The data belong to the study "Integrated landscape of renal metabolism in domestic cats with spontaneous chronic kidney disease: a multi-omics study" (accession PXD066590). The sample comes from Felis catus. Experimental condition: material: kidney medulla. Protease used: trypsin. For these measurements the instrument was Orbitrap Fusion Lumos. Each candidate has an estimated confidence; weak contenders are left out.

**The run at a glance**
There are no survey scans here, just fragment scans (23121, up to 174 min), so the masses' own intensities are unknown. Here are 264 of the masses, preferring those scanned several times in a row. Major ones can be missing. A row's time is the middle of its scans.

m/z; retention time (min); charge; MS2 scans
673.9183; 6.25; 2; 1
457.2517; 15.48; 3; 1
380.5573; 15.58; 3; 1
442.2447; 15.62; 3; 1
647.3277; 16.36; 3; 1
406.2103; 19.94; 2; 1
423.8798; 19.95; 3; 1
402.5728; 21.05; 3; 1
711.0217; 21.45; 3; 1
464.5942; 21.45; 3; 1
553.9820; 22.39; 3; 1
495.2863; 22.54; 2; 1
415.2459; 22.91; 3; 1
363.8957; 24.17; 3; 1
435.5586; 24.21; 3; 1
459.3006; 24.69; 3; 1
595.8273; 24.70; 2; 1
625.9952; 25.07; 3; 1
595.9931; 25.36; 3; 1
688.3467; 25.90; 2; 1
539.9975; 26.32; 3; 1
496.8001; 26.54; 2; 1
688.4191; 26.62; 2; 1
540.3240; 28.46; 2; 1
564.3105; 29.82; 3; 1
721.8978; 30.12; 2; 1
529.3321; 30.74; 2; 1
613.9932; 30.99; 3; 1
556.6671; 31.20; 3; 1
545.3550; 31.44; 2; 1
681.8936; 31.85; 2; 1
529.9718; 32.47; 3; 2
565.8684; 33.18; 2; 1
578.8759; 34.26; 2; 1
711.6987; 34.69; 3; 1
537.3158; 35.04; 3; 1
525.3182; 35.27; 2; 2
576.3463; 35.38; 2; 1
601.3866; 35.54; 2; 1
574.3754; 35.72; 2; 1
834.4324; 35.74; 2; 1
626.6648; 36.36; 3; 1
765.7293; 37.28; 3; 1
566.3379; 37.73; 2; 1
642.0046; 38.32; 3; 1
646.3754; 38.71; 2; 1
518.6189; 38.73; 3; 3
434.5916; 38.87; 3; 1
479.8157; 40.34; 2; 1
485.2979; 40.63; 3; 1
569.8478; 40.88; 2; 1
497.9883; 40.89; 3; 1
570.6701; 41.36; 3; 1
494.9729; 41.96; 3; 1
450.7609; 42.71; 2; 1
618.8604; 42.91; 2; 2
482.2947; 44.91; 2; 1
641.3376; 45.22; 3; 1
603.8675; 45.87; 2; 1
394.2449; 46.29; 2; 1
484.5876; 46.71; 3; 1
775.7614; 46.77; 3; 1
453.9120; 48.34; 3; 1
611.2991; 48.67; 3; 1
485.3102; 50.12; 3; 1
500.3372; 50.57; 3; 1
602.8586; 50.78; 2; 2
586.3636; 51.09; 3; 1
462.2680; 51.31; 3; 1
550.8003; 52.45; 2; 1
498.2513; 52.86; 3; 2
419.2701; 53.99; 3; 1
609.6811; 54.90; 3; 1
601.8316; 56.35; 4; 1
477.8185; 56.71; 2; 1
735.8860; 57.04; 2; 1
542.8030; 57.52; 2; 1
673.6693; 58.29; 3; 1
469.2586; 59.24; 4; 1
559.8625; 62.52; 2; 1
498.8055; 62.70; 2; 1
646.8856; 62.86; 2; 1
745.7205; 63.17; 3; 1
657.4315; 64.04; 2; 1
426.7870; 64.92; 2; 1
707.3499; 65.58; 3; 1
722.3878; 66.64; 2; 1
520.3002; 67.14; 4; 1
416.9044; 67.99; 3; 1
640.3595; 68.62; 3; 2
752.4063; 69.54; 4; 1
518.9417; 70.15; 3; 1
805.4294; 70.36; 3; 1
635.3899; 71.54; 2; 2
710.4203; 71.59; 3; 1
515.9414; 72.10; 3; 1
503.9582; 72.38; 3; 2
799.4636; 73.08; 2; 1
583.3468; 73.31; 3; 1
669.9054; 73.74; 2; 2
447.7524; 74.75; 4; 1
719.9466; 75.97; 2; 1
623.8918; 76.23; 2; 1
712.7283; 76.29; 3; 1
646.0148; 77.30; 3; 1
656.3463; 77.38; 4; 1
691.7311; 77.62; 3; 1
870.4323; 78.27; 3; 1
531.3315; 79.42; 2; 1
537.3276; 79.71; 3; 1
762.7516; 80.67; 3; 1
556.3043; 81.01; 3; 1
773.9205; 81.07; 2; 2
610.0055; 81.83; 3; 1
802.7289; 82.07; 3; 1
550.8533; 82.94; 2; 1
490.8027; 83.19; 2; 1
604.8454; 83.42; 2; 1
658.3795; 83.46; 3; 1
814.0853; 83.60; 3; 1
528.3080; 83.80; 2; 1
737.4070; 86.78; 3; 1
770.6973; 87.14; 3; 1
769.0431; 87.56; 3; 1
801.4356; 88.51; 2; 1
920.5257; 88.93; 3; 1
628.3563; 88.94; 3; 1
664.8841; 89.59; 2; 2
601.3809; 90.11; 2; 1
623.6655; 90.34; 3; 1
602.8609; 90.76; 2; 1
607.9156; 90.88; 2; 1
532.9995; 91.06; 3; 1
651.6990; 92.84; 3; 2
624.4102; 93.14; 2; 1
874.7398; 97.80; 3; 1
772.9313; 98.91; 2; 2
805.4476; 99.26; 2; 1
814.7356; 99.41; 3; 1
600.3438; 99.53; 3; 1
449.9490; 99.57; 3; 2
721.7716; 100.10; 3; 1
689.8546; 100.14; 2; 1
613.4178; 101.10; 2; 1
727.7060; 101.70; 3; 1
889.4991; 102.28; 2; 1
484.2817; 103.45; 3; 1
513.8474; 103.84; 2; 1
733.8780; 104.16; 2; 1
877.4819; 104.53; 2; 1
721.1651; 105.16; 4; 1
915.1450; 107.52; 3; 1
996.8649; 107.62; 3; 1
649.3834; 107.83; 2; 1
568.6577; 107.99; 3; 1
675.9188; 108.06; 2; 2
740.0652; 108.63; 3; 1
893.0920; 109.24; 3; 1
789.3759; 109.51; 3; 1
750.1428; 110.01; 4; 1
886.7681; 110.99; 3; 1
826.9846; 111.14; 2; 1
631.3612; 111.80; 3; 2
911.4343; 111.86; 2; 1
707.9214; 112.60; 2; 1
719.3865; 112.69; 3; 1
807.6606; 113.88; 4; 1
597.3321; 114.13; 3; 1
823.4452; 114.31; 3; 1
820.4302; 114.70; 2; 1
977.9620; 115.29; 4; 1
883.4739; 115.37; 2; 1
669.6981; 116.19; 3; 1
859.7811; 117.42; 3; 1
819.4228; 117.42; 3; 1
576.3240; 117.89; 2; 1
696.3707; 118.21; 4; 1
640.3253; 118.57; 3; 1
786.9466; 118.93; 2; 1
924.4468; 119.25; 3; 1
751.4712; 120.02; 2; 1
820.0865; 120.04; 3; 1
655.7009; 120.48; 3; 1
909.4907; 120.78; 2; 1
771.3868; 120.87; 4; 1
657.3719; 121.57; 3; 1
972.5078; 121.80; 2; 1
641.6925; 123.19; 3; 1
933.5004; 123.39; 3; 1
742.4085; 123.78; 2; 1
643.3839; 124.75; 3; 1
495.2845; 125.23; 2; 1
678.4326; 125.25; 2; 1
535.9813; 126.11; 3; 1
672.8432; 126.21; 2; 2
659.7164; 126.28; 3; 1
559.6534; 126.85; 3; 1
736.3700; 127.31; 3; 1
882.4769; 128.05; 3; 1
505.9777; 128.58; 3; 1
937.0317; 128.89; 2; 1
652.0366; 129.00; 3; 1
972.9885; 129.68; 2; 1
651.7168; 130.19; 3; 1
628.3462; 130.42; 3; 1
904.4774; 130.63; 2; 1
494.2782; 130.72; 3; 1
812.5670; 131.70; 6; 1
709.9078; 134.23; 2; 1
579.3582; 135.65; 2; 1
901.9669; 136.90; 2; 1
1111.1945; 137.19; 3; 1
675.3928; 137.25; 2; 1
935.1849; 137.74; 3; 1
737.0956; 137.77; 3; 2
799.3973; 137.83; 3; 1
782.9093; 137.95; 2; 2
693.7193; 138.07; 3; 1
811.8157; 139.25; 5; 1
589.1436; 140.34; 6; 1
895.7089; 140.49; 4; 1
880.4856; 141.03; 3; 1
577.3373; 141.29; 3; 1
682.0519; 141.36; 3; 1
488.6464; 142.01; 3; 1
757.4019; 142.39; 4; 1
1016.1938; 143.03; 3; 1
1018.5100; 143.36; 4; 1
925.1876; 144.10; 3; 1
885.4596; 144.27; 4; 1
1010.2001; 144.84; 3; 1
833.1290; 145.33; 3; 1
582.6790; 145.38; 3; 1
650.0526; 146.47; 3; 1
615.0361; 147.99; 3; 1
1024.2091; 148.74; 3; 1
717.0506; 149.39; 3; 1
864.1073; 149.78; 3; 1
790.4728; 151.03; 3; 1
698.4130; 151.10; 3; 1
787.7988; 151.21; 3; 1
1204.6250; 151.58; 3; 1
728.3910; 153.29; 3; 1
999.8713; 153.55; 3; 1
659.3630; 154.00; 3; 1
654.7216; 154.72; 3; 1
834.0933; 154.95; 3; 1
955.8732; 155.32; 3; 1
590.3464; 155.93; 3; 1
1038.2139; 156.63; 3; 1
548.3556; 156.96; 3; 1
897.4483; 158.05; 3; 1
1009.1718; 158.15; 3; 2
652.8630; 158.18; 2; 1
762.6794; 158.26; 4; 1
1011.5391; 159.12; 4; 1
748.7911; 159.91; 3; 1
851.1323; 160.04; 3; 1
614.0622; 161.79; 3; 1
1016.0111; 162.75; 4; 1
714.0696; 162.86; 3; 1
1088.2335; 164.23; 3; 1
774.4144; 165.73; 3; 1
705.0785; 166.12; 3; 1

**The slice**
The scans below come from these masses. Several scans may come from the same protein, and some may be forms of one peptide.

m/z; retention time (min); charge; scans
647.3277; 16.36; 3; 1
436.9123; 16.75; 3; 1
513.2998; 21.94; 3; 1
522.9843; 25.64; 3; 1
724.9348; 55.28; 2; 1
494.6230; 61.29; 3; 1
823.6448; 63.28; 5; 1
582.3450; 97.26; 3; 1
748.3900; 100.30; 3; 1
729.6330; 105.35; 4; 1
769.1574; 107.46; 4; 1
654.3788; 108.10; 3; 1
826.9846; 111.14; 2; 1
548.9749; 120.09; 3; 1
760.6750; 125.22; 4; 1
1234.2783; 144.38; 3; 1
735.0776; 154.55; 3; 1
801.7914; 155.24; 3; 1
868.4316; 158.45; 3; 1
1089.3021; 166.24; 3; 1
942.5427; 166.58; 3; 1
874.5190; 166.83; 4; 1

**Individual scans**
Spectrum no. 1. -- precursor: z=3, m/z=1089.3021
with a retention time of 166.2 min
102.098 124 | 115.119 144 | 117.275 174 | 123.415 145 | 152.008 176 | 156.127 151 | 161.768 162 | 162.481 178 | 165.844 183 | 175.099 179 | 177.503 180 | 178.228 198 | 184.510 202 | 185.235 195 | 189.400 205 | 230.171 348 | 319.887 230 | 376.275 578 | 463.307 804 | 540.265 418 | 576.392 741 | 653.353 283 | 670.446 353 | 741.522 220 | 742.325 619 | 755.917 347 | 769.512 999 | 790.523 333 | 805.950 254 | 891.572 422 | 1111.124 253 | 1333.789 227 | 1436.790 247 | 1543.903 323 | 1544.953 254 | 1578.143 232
Candidate peptides: {"LAQK(+229.16)VPTADLEDVLPLAEEITTILSK(+229.16)": 0.90}
Marked peaks: 376.275 = y1 +K(+229.16), 463.307 = y2 +S, 576.392 = y3 +L, 790.523 = y5 +TI, 891.572 = y6 +T, 1543.903 = y12, 670.446 = b4, 769.512 = b5 +V, 755.917 = b12++, 741.522 = a5, 540.265 = int(PLAEE), 653.353 = int(PLAEEI), 230.171 = whole tag

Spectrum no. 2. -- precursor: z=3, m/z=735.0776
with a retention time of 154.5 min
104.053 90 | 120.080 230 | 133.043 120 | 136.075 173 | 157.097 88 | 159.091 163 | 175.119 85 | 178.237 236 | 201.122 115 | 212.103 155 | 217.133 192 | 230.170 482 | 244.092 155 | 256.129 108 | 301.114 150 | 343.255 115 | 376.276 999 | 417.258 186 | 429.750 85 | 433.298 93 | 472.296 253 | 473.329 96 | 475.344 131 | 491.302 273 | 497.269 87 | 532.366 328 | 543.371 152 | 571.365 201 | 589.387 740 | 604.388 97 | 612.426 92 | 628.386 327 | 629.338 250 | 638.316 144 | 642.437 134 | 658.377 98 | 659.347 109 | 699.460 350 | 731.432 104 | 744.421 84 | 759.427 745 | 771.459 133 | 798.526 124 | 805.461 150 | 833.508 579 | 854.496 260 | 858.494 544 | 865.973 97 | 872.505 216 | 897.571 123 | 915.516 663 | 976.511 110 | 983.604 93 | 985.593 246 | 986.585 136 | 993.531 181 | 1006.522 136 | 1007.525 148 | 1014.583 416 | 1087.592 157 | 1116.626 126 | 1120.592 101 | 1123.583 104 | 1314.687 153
Candidate peptides: {"(+229.16)-LEWLTLMPNASNLDK(+229.16)": 0.99}
Marked peaks: 376.276 = y1 +K(+229.16), 491.302 = y2 +D, 604.388 = y3 +L, 805.461 = y5 +SN, 1087.592 = y8 +PNA, 343.255 = b1 +(+229.16)-L, 472.296 = b2 +E, 658.377 = b3 +W, 771.459 = b4 +L, 872.505 = b5 +T, 985.593 = b6 +L, 1116.626 = b7 +M, 858.494 = y6-H2O, 429.750 = y6-H2O++, 1314.687 = y10-NH3, 854.496 = b5-H2O, 104.053 = Imm-M, 159.091 = Imm-W, 230.170 = whole tag

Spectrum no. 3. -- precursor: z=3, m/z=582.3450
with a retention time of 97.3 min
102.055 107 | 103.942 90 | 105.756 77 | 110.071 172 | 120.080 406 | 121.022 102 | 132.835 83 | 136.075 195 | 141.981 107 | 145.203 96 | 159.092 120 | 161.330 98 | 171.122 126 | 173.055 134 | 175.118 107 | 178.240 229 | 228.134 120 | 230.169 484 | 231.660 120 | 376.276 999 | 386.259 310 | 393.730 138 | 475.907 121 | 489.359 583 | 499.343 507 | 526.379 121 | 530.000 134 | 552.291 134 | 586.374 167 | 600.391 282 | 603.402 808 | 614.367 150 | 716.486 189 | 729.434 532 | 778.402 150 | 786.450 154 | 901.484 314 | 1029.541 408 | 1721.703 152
Candidate peptides: {"(+229.16)-GVITEGDQLNIK(+229.16)": 0.99}
Marked peaks: 376.276 = y1 +K(+229.16), 489.359 = y2 +I, 603.402 = y3 +N, 716.486 = y4 +L, 386.259 = b2 +(+229.16)-GV, 499.343 = b3 +I, 600.391 = b4 +T, 729.434 = b5 +E, 786.450 = b6 +G, 901.484 = b7 +D, 1029.541 = b8 +Q, 586.374 = y3-NH3, 173.055 = int(GD), 228.134 = int(LN), 102.055 = Imm-E, 230.169 = whole tag

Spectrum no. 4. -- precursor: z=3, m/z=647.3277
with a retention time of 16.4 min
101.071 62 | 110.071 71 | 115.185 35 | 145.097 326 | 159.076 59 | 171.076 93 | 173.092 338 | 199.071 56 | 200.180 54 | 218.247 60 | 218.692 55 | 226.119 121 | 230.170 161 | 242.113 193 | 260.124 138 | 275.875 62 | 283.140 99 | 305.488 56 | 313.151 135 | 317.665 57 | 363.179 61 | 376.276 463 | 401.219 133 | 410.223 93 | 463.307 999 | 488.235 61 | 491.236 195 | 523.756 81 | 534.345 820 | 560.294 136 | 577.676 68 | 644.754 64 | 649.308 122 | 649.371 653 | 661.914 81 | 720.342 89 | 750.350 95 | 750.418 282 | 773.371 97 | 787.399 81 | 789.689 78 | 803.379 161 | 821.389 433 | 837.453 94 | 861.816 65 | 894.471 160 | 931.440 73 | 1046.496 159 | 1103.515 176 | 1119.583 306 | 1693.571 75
Candidate peptides: {"TASAPQHGAPGAGSTDASK(+229.16)": 0.99}
Marked peaks: 376.276 = y1 +K(+229.16), 463.307 = y2 +S, 534.345 = y3 +A, 649.371 = y4 +D, 750.418 = y5 +T, 837.453 = y6 +S, 894.471 = y7 +G, 1119.583 = y10 +PGA, 560.294 = y10++, 173.092 = b2 +TA, 260.124 = b3 +S, 750.350 = b8, 821.389 = b9 +A, 488.235 = b11++ +PG, 1046.496 = b12 +A, 523.756 = b12++, 1103.515 = b13 +G, 410.223 = y6-H2O++, 242.113 = b3-H2O, 313.151 = b4-H2O, 803.379 = b9-H2O, 145.097 = a2, 159.076 = int(AS), 226.119 = int(PQ), 283.140 = int(GAPG), 363.179 = int(PQH), 491.236 = int(PQHGA), 101.071 = Imm-Q, 110.071 = Imm-H, 230.170 = whole tag

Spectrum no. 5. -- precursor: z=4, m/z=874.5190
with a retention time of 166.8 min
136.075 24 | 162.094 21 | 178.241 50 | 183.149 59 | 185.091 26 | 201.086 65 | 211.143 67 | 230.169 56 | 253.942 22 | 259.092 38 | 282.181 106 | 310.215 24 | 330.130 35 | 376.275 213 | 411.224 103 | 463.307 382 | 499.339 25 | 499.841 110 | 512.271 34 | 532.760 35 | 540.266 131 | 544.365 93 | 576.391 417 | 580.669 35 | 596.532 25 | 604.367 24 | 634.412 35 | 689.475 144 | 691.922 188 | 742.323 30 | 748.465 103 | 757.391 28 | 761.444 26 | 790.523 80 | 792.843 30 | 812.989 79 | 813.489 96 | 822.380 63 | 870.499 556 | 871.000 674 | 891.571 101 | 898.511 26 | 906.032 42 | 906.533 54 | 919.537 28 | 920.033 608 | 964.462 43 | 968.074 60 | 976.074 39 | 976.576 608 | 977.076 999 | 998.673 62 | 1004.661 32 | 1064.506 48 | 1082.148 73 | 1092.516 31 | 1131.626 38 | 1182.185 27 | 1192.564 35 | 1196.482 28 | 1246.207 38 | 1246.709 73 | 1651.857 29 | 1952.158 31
Against scan 1, this peptide measures about 229.16 Da heavier. Shared peaks include that scan's y1, y2, y3, y5 and y6. Moved by the same mass, divided by the ion's charge: scan 1's b5 to 998.673, b12++ to 870.499.
Candidate peptides: {"(+229.16)-LAQK(+229.16)VPTADLEDVLPLAEEITTILSK(+229.16)": 0.99}
Marked peaks: 376.275 = y1 +K(+229.16), 463.307 = y2 +S, 576.391 = y3 +L, 689.475 = y4 +I, 790.523 = y5 +T, 891.571 = y6 +T, 1004.661 = y7 +I, 998.673 = b5, 499.841 = b5++, 634.412 = b8++ +PTA, 691.922 = b9++ +D, 748.465 = b10++ +L, 812.989 = b11++ +E, 870.499 = b12++ +D, 920.033 = b13++ +V, 1952.158 = b14 +L, 976.576 = b14++, 1246.207 = b19++, 183.149 = int(LP-CO), 201.086 = int(AE), 211.143 = int(LP), 259.092 = int(EE), 282.181 = int(PLA), 310.215 = int(VLP), 330.130 = int(AEE), 411.224 = int(PLAE), 540.266 = int(PLAEE), 230.169 = whole tag, 813.489 = b11++ isotope, 871.000 = b12++ isotope, 977.076 = b14++ isotope, 1246.709 = b19++ isotope

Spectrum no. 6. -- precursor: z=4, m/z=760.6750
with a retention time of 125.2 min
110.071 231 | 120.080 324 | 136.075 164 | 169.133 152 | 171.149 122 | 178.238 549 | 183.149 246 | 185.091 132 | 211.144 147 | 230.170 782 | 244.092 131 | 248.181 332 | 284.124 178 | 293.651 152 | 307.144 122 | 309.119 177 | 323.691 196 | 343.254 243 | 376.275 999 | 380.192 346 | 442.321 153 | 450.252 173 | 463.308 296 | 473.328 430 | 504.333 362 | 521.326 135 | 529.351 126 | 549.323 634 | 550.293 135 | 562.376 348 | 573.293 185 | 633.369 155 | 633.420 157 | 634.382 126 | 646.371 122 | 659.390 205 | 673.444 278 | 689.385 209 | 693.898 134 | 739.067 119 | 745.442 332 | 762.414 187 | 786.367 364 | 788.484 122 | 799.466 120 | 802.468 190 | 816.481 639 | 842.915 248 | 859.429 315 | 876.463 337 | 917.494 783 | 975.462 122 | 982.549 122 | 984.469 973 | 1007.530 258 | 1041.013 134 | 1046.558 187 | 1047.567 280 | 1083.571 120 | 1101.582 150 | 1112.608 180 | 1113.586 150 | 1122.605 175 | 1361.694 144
Candidate peptides: {"(+229.16)-GYVPVAPIC(+57.02)TDK(+229.16)INAADYASVK(+229.16)": 0.99}
Marked peaks: 376.275 = y1 +K(+229.16), 562.376 = y3 +SV, 633.420 = y4 +A, 982.549 = y7 +ADY, 1007.530 = y14++, 1112.608 = y16++ +PI, 450.252 = b2 +(+229.16)-GY, 549.323 = b3 +V, 646.371 = b4 +P, 745.442 = b5 +V, 816.481 = b6 +A, 1122.605 = b17++, 1113.586 = b17-H2O++, 521.326 = a3, 788.484 = a6, 136.075 = Imm-Y, 230.170 = whole tag

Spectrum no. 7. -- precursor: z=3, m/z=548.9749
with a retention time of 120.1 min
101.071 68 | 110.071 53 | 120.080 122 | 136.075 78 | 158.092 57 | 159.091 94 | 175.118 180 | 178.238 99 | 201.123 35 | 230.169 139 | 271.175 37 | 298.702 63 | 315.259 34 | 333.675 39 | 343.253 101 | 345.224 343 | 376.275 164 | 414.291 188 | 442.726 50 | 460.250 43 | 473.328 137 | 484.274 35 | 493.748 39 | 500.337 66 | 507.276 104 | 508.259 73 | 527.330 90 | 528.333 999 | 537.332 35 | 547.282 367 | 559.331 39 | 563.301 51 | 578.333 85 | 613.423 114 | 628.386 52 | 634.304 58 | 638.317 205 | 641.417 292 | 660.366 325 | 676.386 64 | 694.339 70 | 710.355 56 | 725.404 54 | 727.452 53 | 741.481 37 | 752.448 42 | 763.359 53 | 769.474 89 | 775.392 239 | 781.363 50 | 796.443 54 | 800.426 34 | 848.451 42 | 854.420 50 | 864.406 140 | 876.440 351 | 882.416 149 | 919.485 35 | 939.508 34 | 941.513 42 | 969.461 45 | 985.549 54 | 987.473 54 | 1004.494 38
Candidate peptides: {"(+229.16)-IANLQTDLSDGLR": 0.99}
Marked peaks: 175.118 = y1 +R, 345.224 = y3 +GL, 460.250 = y4 +D, 547.282 = y5 +S, 660.366 = y6 +L, 775.392 = y7 +D, 876.440 = y8 +T, 1004.494 = y9 +Q, 343.253 = b1 +(+229.16)-I, 414.291 = b2 +A, 528.333 = b3 +N, 641.417 = b4 +L, 769.474 = b5 +Q, 985.549 = b7 +TD, 158.092 = y1-NH3, 271.175 = y2-NH3, 987.473 = y9-NH3, 493.748 = y9-H2O++, 752.448 = b5-NH3, 315.259 = a1, 500.337 = a3, 613.423 = a4, 741.481 = a5, 201.123 = int(LS), 101.071 = Imm-Q, 230.169 = whole tag

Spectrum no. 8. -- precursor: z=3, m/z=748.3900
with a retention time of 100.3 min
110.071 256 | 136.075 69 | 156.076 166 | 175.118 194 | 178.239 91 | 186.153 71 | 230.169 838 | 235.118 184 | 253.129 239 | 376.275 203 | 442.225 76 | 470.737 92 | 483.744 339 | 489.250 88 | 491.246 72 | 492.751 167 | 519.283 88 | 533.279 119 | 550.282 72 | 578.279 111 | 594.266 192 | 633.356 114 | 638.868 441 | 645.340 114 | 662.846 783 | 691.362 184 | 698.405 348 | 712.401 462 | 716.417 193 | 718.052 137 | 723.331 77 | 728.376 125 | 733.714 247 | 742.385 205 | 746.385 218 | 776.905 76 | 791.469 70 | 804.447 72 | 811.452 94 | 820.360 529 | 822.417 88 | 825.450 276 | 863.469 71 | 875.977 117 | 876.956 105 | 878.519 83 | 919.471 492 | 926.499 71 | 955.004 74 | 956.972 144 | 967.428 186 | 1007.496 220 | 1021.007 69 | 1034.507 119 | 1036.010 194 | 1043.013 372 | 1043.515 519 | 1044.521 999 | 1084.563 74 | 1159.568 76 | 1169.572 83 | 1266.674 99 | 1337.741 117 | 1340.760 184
Candidate peptides: {"(+229.16)-TC(+57.02)SLLDK(+229.16)FPETTGC(+57.02)R": 0.99}
Marked peaks: 175.118 = y1 +R, 594.266 = y5, 820.360 = y7 +PE, 967.428 = y8 +F, 662.846 = y9++ +K(+229.16), 776.905 = y11++ +LD, 876.956 = y13++ +SL, 956.972 = y14++ +C(+57.02), 491.246 = b2 +(+229.16)-TC(+57.02), 578.279 = b3 +S, 691.362 = b4 +L, 804.447 = b5 +L, 919.471 = b6 +D, 638.868 = b7++ +K(+229.16), 712.401 = b8++ +F, 825.450 = b10++ +PE, 875.977 = b11++ +T, 926.499 = b12++ +T, 955.004 = b13++ +G, 550.282 = a3, 742.385 = prec-H2O+++, 230.169 = whole tag

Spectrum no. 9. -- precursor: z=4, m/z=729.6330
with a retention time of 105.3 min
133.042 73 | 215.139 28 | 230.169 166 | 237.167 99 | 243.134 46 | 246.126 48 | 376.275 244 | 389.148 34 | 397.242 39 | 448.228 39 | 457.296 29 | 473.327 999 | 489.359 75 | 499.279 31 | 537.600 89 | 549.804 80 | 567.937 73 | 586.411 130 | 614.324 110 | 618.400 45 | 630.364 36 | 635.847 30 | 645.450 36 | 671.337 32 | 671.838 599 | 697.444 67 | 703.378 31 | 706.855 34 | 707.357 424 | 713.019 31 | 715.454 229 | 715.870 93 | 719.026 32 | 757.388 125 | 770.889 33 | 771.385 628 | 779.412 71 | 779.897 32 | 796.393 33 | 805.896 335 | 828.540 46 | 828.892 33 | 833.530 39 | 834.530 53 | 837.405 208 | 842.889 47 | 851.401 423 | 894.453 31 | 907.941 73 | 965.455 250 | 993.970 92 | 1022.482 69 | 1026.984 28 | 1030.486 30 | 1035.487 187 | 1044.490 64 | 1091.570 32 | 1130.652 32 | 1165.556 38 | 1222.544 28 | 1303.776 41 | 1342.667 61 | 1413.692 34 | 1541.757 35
Candidate peptides: {"(+229.16)-K(+229.16)C(+57.02)SYTEDAQC(+57.02)IDGTIEIPK(+229.16)": 0.99}
Marked peaks: 376.275 = y1 +K(+229.16), 473.327 = y2 +P, 237.167 = y2++, 586.411 = y3 +I, 715.454 = y4 +E, 828.540 = y5 +I, 499.279 = b4++, 549.804 = b5++ +T, 614.324 = b6++ +E, 1342.667 = b7 +D, 671.838 = b7++, 1413.692 = b8 +A, 707.357 = b8++, 1541.757 = b9 +Q, 771.385 = b9++, 851.401 = b10++ +C(+57.02), 907.941 = b11++ +I, 965.455 = b12++ +D, 993.970 = b13++ +G, 1044.490 = b14++ +T, 1165.556 = b16++ +IE, 697.444 = y4-H2O, 842.889 = b10-NH3++, 1035.487 = b14-H2O++, 215.139 = int(TI), 243.134 = int(IE), 389.148 = int(C(+57.02)ID), 133.042 = Imm-C(cam), 230.169 = whole tag

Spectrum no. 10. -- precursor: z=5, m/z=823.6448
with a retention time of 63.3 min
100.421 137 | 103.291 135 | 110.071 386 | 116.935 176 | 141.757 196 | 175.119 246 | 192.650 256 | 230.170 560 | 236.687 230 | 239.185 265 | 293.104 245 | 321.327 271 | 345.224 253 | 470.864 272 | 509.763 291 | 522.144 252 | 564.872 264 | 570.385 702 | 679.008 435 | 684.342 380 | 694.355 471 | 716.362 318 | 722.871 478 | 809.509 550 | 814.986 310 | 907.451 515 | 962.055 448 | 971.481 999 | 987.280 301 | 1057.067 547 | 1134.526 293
Candidate peptides: {"(+229.16)-GSIDREDGSLQGPTGNQHIYQPVGK(+229.16)PDPAAPPK(+229.16)": 0.60, "another sequence or form": 0.40}
Marked peaks: 570.385 = y3 +PPK(+229.16), 809.509 = y6 +PAA, 962.055 = y14++, 694.355 = b11++, 722.871 = b12++ +G, 907.451 = b16++, 971.481 = b17++ +Q, 110.071 = Imm-H, 230.170 = whole tag

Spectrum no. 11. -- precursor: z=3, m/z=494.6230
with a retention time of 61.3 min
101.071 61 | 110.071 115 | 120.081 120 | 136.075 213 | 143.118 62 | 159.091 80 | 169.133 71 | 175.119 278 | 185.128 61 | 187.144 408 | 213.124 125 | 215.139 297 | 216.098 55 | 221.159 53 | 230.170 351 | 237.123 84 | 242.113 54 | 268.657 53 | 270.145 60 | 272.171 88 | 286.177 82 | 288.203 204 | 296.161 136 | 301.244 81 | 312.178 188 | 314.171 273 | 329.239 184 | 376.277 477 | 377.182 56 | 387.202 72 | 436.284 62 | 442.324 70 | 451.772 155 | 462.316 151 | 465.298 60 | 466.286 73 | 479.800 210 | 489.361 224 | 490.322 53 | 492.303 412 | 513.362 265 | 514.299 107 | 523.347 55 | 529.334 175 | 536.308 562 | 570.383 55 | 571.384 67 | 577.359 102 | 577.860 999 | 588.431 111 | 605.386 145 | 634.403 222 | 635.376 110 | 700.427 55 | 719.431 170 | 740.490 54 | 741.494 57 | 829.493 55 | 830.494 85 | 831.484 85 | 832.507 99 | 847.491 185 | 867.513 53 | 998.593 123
Candidate peptides: {"(+229.16)-VYINQVC(+57.02)K(+229.16)": 0.99}
Marked peaks: 376.277 = y1 +K(+229.16), 536.308 = y2 +C(+57.02), 268.657 = y2++, 635.376 = y3 +V, 329.239 = b1 +(+229.16)-V, 492.303 = b2 +Y, 605.386 = b3 +I, 719.431 = b4 +N, 847.491 = b5 +Q, 301.244 = a1, 101.071 = Imm-Q, 136.075 = Imm-Y, 230.170 = whole tag

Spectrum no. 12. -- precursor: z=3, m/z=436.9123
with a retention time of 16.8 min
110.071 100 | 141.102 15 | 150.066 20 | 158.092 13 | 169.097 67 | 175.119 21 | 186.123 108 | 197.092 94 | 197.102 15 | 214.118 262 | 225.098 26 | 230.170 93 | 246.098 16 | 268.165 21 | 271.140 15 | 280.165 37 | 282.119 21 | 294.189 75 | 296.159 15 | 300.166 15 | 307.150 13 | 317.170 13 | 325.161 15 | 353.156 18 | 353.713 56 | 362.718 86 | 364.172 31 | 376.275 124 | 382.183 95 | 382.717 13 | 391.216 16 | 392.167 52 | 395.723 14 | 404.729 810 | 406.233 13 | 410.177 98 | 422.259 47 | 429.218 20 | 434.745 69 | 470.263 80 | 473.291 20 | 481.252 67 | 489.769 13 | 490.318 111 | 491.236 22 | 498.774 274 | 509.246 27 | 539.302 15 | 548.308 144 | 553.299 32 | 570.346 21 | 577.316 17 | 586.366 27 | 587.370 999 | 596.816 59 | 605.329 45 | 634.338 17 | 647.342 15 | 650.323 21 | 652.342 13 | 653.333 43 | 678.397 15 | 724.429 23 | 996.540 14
Candidate peptides: {"VNVGAGSHPNK(+229.16)": 0.99}
Marked peaks: 376.275 = y1 +K(+229.16), 490.318 = y2 +N, 587.370 = y3 +P, 294.189 = y3++, 724.429 = y4 +H, 362.718 = y4++, 406.233 = y5++ +S, 434.745 = y6++ +G, 470.263 = y7++ +A, 996.540 = y8 +G, 498.774 = y8++, 548.308 = y9++ +V, 605.329 = y10++ +N, 214.118 = b2 +VN, 473.291 = y2-NH3, 570.346 = y3-NH3, 489.769 = y8-H2O++, 539.302 = y9-H2O++, 596.816 = y10-NH3++, 197.092 = b2-NH3, 296.159 = b3-NH3, 186.123 = a2, 197.102 = int(SH-CO), 225.098 = int(SH), 271.140 = int(NVG), 282.119 = int(GSH), 353.156 = int(AGSH), 110.071 = Imm-H, 230.170 = whole tag

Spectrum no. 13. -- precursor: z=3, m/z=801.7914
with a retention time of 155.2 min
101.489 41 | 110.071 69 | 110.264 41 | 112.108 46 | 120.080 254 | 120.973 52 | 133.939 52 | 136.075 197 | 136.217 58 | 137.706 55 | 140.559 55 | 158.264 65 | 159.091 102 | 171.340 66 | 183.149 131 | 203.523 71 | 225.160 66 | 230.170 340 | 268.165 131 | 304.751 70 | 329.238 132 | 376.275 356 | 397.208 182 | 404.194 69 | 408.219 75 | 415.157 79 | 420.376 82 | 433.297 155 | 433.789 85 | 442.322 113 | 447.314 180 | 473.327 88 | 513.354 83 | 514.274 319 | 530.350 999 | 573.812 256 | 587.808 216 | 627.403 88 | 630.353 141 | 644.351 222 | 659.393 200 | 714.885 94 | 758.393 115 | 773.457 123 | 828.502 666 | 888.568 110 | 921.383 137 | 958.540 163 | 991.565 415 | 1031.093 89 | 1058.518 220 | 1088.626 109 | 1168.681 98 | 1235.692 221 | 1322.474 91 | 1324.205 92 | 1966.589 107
Candidate peptides: {"(+229.16)-VILGTDYPFPLGELEPGK(+229.16)": 0.99}
Marked peaks: 376.275 = y1 +K(+229.16), 433.297 = y2 +G, 530.350 = y3 +P, 659.393 = y4 +E, 958.540 = y7 +GEL, 1168.681 = y9 +PL, 329.238 = b1 +(+229.16)-V, 442.322 = b2 +I, 828.502 = b6, 991.565 = b7 +Y, 1088.626 = b8 +P, 1235.692 = b9 +F, 268.165 = int(PLG), 397.208 = int(PLGE), 120.080 = Imm-F, 136.075 = Imm-Y, 230.170 = whole tag

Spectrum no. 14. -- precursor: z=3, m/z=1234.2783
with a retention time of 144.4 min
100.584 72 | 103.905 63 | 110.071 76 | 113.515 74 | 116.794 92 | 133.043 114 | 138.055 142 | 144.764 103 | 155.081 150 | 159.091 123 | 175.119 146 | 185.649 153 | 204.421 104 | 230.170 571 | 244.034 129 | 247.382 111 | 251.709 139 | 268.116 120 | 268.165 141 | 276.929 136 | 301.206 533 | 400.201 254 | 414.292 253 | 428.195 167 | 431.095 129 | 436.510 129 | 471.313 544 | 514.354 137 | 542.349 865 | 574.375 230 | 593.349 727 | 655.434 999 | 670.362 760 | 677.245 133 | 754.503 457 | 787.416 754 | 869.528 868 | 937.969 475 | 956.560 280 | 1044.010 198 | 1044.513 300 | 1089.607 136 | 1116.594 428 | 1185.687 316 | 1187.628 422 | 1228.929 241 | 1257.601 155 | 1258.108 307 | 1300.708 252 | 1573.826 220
Candidate peptides: {"(+229.16)-ALGALVDSC(+57.02)APGLC(+57.02)PDWDSWDASK(+229.16)PVNNAR": 0.99}
Marked peaks: 175.119 = y1 +R, 670.362 = y6, 1185.687 = y9 +ASK(+229.16), 593.349 = y9++, 1300.708 = y10 +D, 1573.826 = y12 +SW, 787.416 = y12++, 937.969 = y14++ +WD, 1044.010 = y16++ +PD, 1257.601 = y20++, 301.206 = b1 +(+229.16)-A, 414.292 = b2 +L, 471.313 = b3 +G, 542.349 = b4 +A, 655.434 = b5 +L, 754.503 = b6 +V, 869.528 = b7 +D, 956.560 = b8 +S, 1116.594 = b9 +C(+57.02), 1187.628 = b10 +A, 514.354 = a4, 155.081 = int(PG), 268.165 = int(PGL), 428.195 = int(PGLC(+57.02)), 133.043 = Imm-C(cam), 159.091 = Imm-W, 230.170 = whole tag, 1044.513 = y16++ isotope, 1258.108 = y20++ isotope

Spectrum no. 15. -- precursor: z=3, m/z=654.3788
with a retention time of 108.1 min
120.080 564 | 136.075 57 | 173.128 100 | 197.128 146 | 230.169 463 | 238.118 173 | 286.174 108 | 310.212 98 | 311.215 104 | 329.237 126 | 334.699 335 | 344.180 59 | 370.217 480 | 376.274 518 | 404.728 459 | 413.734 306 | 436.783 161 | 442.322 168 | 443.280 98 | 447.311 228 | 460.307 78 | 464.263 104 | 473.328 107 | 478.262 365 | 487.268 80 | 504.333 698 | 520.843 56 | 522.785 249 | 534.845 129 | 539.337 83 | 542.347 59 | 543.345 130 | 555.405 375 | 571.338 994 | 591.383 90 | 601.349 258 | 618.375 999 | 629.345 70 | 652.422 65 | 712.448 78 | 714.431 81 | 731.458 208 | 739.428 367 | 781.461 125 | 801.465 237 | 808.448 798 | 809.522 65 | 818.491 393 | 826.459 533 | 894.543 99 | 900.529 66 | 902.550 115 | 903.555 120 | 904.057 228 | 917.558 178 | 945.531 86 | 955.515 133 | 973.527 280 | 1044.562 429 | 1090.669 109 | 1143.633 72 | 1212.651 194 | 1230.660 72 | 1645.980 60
Candidate peptides: {"(+229.16)-VNQPASFAVSLNGAK(+229.16)": 0.99}
Marked peaks: 376.274 = y1 +K(+229.16), 447.311 = y2 +A, 504.333 = y3 +G, 618.375 = y4 +N, 731.458 = y5 +L, 818.491 = y6 +S, 917.558 = y7 +V, 464.263 = y12+++, 329.237 = b1 +(+229.16)-V, 443.280 = b2 +N, 571.338 = b3 +Q, 739.428 = b5 +PA, 826.459 = b6 +S, 973.527 = b7 +F, 1044.562 = b8 +A, 1143.633 = b9 +V, 1230.660 = b10 +S, 601.349 = y4-NH3, 714.431 = y5-NH3, 801.465 = y6-NH3, 900.529 = y7-NH3, 808.448 = b6-H2O, 955.515 = b7-H2O, 1212.651 = b10-H2O, 543.345 = a3, 945.531 = a7, 120.080 = Imm-F, 230.169 = whole tag
Another precursor seems to contribute: (+229.16)-DVAK(+229.16)PVIELYK(+229.16) (3+, m/z 654.75): 539.337 = y2, 652.422 = y3, 781.461 = y4, 894.543 = y5, 1090.669 = y7

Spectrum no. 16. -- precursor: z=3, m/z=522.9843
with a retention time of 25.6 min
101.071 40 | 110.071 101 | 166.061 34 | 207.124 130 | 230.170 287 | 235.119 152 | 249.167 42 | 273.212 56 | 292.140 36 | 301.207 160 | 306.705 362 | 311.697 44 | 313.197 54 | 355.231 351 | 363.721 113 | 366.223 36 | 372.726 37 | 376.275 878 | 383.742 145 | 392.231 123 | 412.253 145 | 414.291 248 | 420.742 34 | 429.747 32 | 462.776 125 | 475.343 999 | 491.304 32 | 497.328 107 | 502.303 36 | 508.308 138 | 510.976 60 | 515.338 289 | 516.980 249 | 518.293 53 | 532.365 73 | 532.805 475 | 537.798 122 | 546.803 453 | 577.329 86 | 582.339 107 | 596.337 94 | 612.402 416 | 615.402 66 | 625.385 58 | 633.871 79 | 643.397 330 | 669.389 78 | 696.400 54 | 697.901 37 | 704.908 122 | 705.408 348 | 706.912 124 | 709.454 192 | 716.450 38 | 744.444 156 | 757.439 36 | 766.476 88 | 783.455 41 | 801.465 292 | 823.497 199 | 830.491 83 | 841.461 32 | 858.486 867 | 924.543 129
Candidate peptides: {"(+229.16)-ALTQTGGPHVK(+229.16)": 0.99}
Marked peaks: 376.275 = y1 +K(+229.16), 475.343 = y2 +V, 612.402 = y3 +H, 306.705 = y3++, 709.454 = y4 +P, 355.231 = y4++, 766.476 = y5 +G, 383.742 = y5++, 823.497 = y6 +G, 412.253 = y6++, 924.543 = y7 +T, 462.776 = y7++, 577.329 = y9++ +TQ, 633.871 = y10++ +L, 301.207 = b1 +(+229.16)-A, 414.291 = b2 +L, 515.338 = b3 +T, 643.397 = b4 +Q, 744.444 = b5 +T, 801.465 = b6 +G, 858.486 = b7 +G, 546.803 = b9++ +PH, 596.337 = b10++ +V, 518.293 = y8-NH3++, 497.328 = b3-H2O, 625.385 = b4-H2O, 783.455 = b6-H2O, 841.461 = b7-NH3, 537.798 = b9-H2O++, 273.212 = a1, 615.402 = a4, 716.450 = a5, 830.491 = a7, 516.980 = prec-H2O+++, 207.124 = int(PH-CO), 235.119 = int(PH), 292.140 = int(GPH), 101.071 = Imm-Q, 110.071 = Imm-H, 230.170 = whole tag

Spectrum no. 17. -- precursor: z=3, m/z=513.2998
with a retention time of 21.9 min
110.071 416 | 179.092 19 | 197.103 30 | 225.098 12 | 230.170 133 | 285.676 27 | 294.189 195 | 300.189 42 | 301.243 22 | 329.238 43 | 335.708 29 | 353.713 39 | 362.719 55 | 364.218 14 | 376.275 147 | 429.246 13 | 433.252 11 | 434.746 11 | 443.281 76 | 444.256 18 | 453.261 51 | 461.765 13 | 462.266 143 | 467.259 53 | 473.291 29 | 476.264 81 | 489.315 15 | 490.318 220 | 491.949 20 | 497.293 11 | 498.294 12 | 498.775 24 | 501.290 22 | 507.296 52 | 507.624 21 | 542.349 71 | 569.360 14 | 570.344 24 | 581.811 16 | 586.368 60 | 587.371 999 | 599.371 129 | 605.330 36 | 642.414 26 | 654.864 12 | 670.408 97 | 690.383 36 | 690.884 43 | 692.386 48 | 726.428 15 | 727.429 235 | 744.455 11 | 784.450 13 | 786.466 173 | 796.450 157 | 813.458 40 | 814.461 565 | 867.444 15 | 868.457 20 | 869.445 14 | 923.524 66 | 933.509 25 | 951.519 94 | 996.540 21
Relative to scan 12, this peptide measures about 229.16 Da heavier. Recurring here: scan 12's y2, y3, y3++, y4++, y6++, y8, y8++ and y10++. Moved by the same mass: scan 12's b2 to 443.281.
Candidate peptides: {"(+229.16)-VNVGAGSHPNK(+229.16)": 0.99}
Marked peaks: 376.275 = y1 +K(+229.16), 490.318 = y2 +N, 587.371 = y3 +P, 294.189 = y3++, 362.719 = y4++ +H, 434.746 = y6++ +GS, 996.540 = y8 +GA, 498.775 = y8++, 605.330 = y10++ +NV, 329.238 = b1 +(+229.16)-V, 443.281 = b2 +N, 542.349 = b3 +V, 599.371 = b4 +G, 670.408 = b5 +A, 727.429 = b6 +G, 814.461 = b7 +S, 951.519 = b8 +H, 476.264 = b8++, 581.811 = b10++ +PN, 473.291 = y2-NH3, 569.360 = y3-H2O, 570.344 = y3-NH3, 285.676 = y3-NH3++, 796.450 = b7-H2O, 933.509 = b8-H2O, 467.259 = b8-H2O++, 301.243 = a1, 642.414 = a5, 786.466 = a7, 923.524 = a8, 507.296 = prec-H2O+++, 507.624 = prec-NH3+++, 197.103 = int(SH-CO), 225.098 = int(SH), 110.071 = Imm-H, 230.170 = whole tag

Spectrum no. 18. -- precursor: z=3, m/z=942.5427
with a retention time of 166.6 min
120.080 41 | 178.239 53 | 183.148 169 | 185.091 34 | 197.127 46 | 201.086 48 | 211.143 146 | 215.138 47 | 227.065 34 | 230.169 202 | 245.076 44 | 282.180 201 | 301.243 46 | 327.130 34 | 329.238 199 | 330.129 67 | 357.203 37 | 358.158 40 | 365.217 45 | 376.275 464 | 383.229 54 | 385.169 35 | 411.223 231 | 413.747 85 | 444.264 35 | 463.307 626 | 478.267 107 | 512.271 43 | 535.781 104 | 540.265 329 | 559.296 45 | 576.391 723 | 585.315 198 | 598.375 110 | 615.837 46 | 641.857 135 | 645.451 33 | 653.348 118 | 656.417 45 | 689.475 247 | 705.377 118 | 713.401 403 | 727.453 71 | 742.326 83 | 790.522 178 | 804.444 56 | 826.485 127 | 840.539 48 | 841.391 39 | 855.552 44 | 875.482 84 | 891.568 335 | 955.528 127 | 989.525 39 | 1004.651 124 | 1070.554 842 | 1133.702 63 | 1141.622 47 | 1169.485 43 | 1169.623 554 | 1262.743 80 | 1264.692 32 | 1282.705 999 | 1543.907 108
Compared with scan 1, the neutral mass is about 440.28 Da lighter. The peaks in common include scan 1's y1, y2, y3, y5, y6 and y12. Shifted by that mass: scan 1's b5 to 329.238 (b1 here).
Candidate peptides: {"(+229.16)-VPTADLEDVLPLAEEITTILSK(+229.16)": 0.99}
Marked peaks: 376.275 = y1 +K(+229.16), 463.307 = y2 +S, 576.391 = y3 +L, 689.475 = y4 +I, 790.522 = y5 +T, 891.568 = y6 +T, 1004.651 = y7 +I, 1133.702 = y8 +E, 1262.743 = y9 +E, 1543.907 = y12 +PLA, 329.238 = b1 +(+229.16)-V, 598.375 = b4 +PTA, 713.401 = b5 +D, 826.485 = b6 +L, 955.528 = b7 +E, 1070.554 = b8 +D, 1169.623 = b9 +V, 1282.705 = b10 +L, 1141.622 = y19-NH3++, 1264.692 = b10-H2O, 301.243 = a1, 183.148 = int(LP-CO), 197.127 = int(IT-H2O), 201.086 = int(AE), 211.143 = int(LP), 215.138 = int(IT), 227.065 = int(ED-H2O), 245.076 = int(ED), 282.180 = int(PLA), 330.129 = int(AEE), 358.158 = int(DLE), 385.169 = int(PTAD), 411.223 = int(PLAE), 540.265 = int(PLAEE), 653.348 = int(PLAEEI), 230.169 = whole tag

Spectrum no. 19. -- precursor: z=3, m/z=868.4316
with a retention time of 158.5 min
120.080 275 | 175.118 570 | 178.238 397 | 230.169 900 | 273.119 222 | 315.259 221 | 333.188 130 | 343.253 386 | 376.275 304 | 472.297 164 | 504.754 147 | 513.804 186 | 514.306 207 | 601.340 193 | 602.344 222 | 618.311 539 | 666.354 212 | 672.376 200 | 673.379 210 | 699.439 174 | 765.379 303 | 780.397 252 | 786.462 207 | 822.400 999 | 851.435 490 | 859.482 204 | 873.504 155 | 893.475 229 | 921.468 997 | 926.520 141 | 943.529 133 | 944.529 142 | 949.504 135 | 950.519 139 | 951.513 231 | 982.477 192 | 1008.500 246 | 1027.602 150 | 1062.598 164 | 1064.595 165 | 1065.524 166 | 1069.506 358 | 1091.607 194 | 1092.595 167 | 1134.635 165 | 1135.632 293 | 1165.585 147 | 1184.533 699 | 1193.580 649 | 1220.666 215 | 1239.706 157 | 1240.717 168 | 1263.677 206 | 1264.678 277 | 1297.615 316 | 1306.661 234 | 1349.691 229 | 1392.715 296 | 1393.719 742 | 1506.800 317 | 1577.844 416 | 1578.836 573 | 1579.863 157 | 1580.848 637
Candidate peptides: {"(+229.16)-LC(+57.02)DFGVSGQLIDSMANSFVGTR": 0.99}
Marked peaks: 175.118 = y1 +R, 333.188 = y3 +GT, 666.354 = y6 +SFV, 780.397 = y7 +N, 851.435 = y8 +A, 982.477 = y9 +M, 1069.506 = y10 +S, 1184.533 = y11 +D, 1297.615 = y12 +I, 343.253 = b1 +(+229.16)-L, 618.311 = b3 +C(+57.02)D, 765.379 = b4 +F, 822.400 = b5 +G, 921.468 = b6 +V, 1008.500 = b7 +S, 1065.524 = b8 +G, 1193.580 = b9 +Q, 1306.661 = b10 +L, 315.259 = a1, 893.475 = a6, 1165.585 = a9, 273.119 = int(SGQ), 120.080 = Imm-F, 230.169 = whole tag

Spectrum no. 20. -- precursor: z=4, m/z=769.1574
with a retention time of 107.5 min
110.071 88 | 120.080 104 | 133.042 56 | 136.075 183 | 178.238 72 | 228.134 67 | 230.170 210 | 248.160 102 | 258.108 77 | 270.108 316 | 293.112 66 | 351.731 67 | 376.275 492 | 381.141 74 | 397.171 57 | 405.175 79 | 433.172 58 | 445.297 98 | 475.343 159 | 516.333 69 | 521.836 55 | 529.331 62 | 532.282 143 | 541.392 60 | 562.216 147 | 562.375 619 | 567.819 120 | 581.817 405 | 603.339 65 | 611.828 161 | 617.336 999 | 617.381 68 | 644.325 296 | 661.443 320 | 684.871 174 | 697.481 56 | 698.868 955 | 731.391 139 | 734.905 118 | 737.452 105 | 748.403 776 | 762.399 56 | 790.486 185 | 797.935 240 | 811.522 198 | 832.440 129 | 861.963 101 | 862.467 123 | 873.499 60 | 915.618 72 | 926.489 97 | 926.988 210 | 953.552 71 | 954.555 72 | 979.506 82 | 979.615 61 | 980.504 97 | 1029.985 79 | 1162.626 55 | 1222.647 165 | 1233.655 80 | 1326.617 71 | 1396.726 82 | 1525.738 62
Candidate peptides: {"(+229.16)-K(+229.16)DGSC(+57.02)GVAYVVQEPGDYEVSVK(+229.16)": 0.99}
Marked peaks: 376.275 = y1 +K(+229.16), 475.343 = y2 +V, 562.375 = y3 +S, 661.443 = y4 +V, 790.486 = y5 +E, 953.552 = y6 +Y, 1222.647 = y9 +PGD, 611.828 = y9++, 351.731 = b2++ +(+229.16)-K(+229.16)D, 532.282 = b6++, 1162.626 = b7 +V, 581.817 = b7++, 1233.655 = b8 +A, 617.336 = b8++, 1396.726 = b9 +Y, 698.868 = b9++, 748.403 = b10++ +V, 797.935 = b11++ +V, 861.963 = b12++ +Q, 926.489 = b13++ +E, 228.134 = int(VQ), 258.108 = int(QE), 270.108 = int(PGD), 293.112 = int(YE), 433.172 = int(PGDY), 562.216 = int(PGDYE), 133.042 = Imm-C(cam), 136.075 = Imm-Y, 230.170 = whole tag, 862.467 = b12++ isotope, 926.988 = b13++ isotope, 954.555 = y6 isotope

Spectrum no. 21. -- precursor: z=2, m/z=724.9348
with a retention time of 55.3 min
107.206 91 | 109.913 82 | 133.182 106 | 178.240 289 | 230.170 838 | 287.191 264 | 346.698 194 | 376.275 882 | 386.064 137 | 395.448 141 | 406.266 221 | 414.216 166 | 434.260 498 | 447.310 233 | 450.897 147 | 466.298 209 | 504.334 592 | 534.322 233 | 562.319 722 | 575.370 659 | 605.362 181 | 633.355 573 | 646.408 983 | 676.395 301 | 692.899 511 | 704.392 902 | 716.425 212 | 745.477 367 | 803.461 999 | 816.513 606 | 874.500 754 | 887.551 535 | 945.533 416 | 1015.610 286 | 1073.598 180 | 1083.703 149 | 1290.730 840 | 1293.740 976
Candidate peptides: {"(+229.16)-FQQLQAQK(+229.16)": 0.15, "(+229.16)-FQLQQAQK(+229.16)": 0.10, "another sequence or form": 0.75}
The order of two neighbouring residues is in doubt.
Marked peaks (first sequence): 376.275 = y1 +K(+229.16), 504.334 = y2 +Q, 575.370 = y3 +A, 816.513 = y5 +LQ, 633.355 = b3 +(+229.16)-FQQ, 874.500 = b5 +LQ, 945.533 = b6 +A, 1073.598 = b7 +Q, 605.362 = a3, 716.425 = prec-NH3++, 230.170 = whole tag

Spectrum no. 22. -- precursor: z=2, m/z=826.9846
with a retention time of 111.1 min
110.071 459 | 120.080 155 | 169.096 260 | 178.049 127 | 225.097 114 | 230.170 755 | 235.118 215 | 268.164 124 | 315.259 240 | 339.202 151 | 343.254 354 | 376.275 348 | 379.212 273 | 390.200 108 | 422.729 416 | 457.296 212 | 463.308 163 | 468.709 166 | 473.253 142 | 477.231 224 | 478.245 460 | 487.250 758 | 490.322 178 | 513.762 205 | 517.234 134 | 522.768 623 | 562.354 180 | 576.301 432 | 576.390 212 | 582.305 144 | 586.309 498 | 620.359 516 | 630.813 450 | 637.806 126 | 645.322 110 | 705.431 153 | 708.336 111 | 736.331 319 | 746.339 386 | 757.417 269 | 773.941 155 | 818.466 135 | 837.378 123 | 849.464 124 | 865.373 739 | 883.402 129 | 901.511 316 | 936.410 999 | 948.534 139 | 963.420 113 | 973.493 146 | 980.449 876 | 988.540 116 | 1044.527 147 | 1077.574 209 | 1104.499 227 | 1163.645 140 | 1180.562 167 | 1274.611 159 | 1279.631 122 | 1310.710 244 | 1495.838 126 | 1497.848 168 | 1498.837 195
Candidate peptides: {"(+229.16)-IFSGTNVEISK(+229.16)": 0.99}
Marked peaks: 376.275 = y1 +K(+229.16), 463.308 = y2 +S, 576.390 = y3 +I, 705.431 = y4 +E, 1163.645 = y9, 1310.710 = y10 +F, 343.254 = b1 +(+229.16)-I, 490.322 = b2 +F, 849.464 = b6, 948.534 = b7 +V, 1077.574 = b8 +E, 901.511 = y6-NH3, 315.259 = a1, 818.466 = prec-NH3++, 120.080 = Imm-F, 230.170 = whole tag

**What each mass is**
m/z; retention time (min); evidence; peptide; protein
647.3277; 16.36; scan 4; TASAPQHGAPGAGSTDASK(+229.16); FLNA
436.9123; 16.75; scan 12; VNVGAGSHPNK(+229.16); FLNA
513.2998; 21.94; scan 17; (+229.16)-VNVGAGSHPNK(+229.16); FLNA
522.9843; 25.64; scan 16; (+229.16)-ALTQTGGPHVK(+229.16); FLNA
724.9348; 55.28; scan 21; (+229.16)-FQQLQAQK(+229.16) (only a guess); -
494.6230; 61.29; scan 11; (+229.16)-VYINQVC(+57.02)K(+229.16); LYPLA2
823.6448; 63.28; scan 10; (+229.16)-GSIDREDGSLQGPTGNQHIYQPVGK(+229.16)PDPAAPPK(+229.16) (uncertain); PTK2, if the peptide is right
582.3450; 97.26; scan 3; (+229.16)-GVITEGDQLNIK(+229.16); PECAM1
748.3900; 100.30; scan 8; (+229.16)-TC(+57.02)SLLDK(+229.16)FPETTGC(+57.02)R; ASPH
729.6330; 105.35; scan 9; (+229.16)-K(+229.16)C(+57.02)SYTEDAQC(+57.02)IDGTIEIPK(+229.16); APOH
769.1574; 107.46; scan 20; (+229.16)-K(+229.16)DGSC(+57.02)GVAYVVQEPGDYEVSVK(+229.16); FLNA
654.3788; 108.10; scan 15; (+229.16)-VNQPASFAVSLNGAK(+229.16); FLNA
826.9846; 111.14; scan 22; (+229.16)-IFSGTNVEISK(+229.16); PECAM1
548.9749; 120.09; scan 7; (+229.16)-IANLQTDLSDGLR; FLNA
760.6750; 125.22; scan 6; (+229.16)-GYVPVAPIC(+57.02)TDK(+229.16)INAADYASVK(+229.16); ABHD14B
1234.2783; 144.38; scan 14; (+229.16)-ALGALVDSC(+57.02)APGLC(+57.02)PDWDSWDASK(+229.16)PVNNAR; FLNA
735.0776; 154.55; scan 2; (+229.16)-LEWLTLMPNASNLDK(+229.16); ESYT2
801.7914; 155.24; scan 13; (+229.16)-VILGTDYPFPLGELEPGK(+229.16); ACMSD
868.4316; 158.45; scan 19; (+229.16)-LC(+57.02)DFGVSGQLIDSMANSFVGTR; MAP2K1
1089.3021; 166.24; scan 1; LAQK(+229.16)VPTADLEDVLPLAEEITTILSK(+229.16); Vitamin D-binding protein (A0ABI7XRM3)
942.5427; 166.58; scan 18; (+229.16)-VPTADLEDVLPLAEEITTILSK(+229.16); Vitamin D-binding protein (A0ABI7XRM3)
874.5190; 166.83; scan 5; (+229.16)-LAQK(+229.16)VPTADLEDVLPLAEEITTILSK(+229.16); Vitamin D-binding protein (A0ABI7XRM3)

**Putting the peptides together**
- Scans 1, 5 and 18: 2 peptides of Vitamin D-binding protein (GC, A0ABI7XRM3). These scans cover residues 239-264 of its 474 residues.
- Scans 3 and 22: 2 peptides of Platelet endothelial cell adhesion molecule (PECAM1, A0ABI7ZV61). These scans cover residues 210-220 and 244-255 of its 764 residues.
- Scans 4, 7, 12, 14, 15, 16, 17 and 20: 7 peptides of Calponin-homology (CH) domain-containing protein (FLNA, A0ABI7VSR4). These scans cover residues 64-76, 197-226, 761-771, 1284-1294, 2289-2310, 2347-2361 and 2541-2559 of its 2647 residues.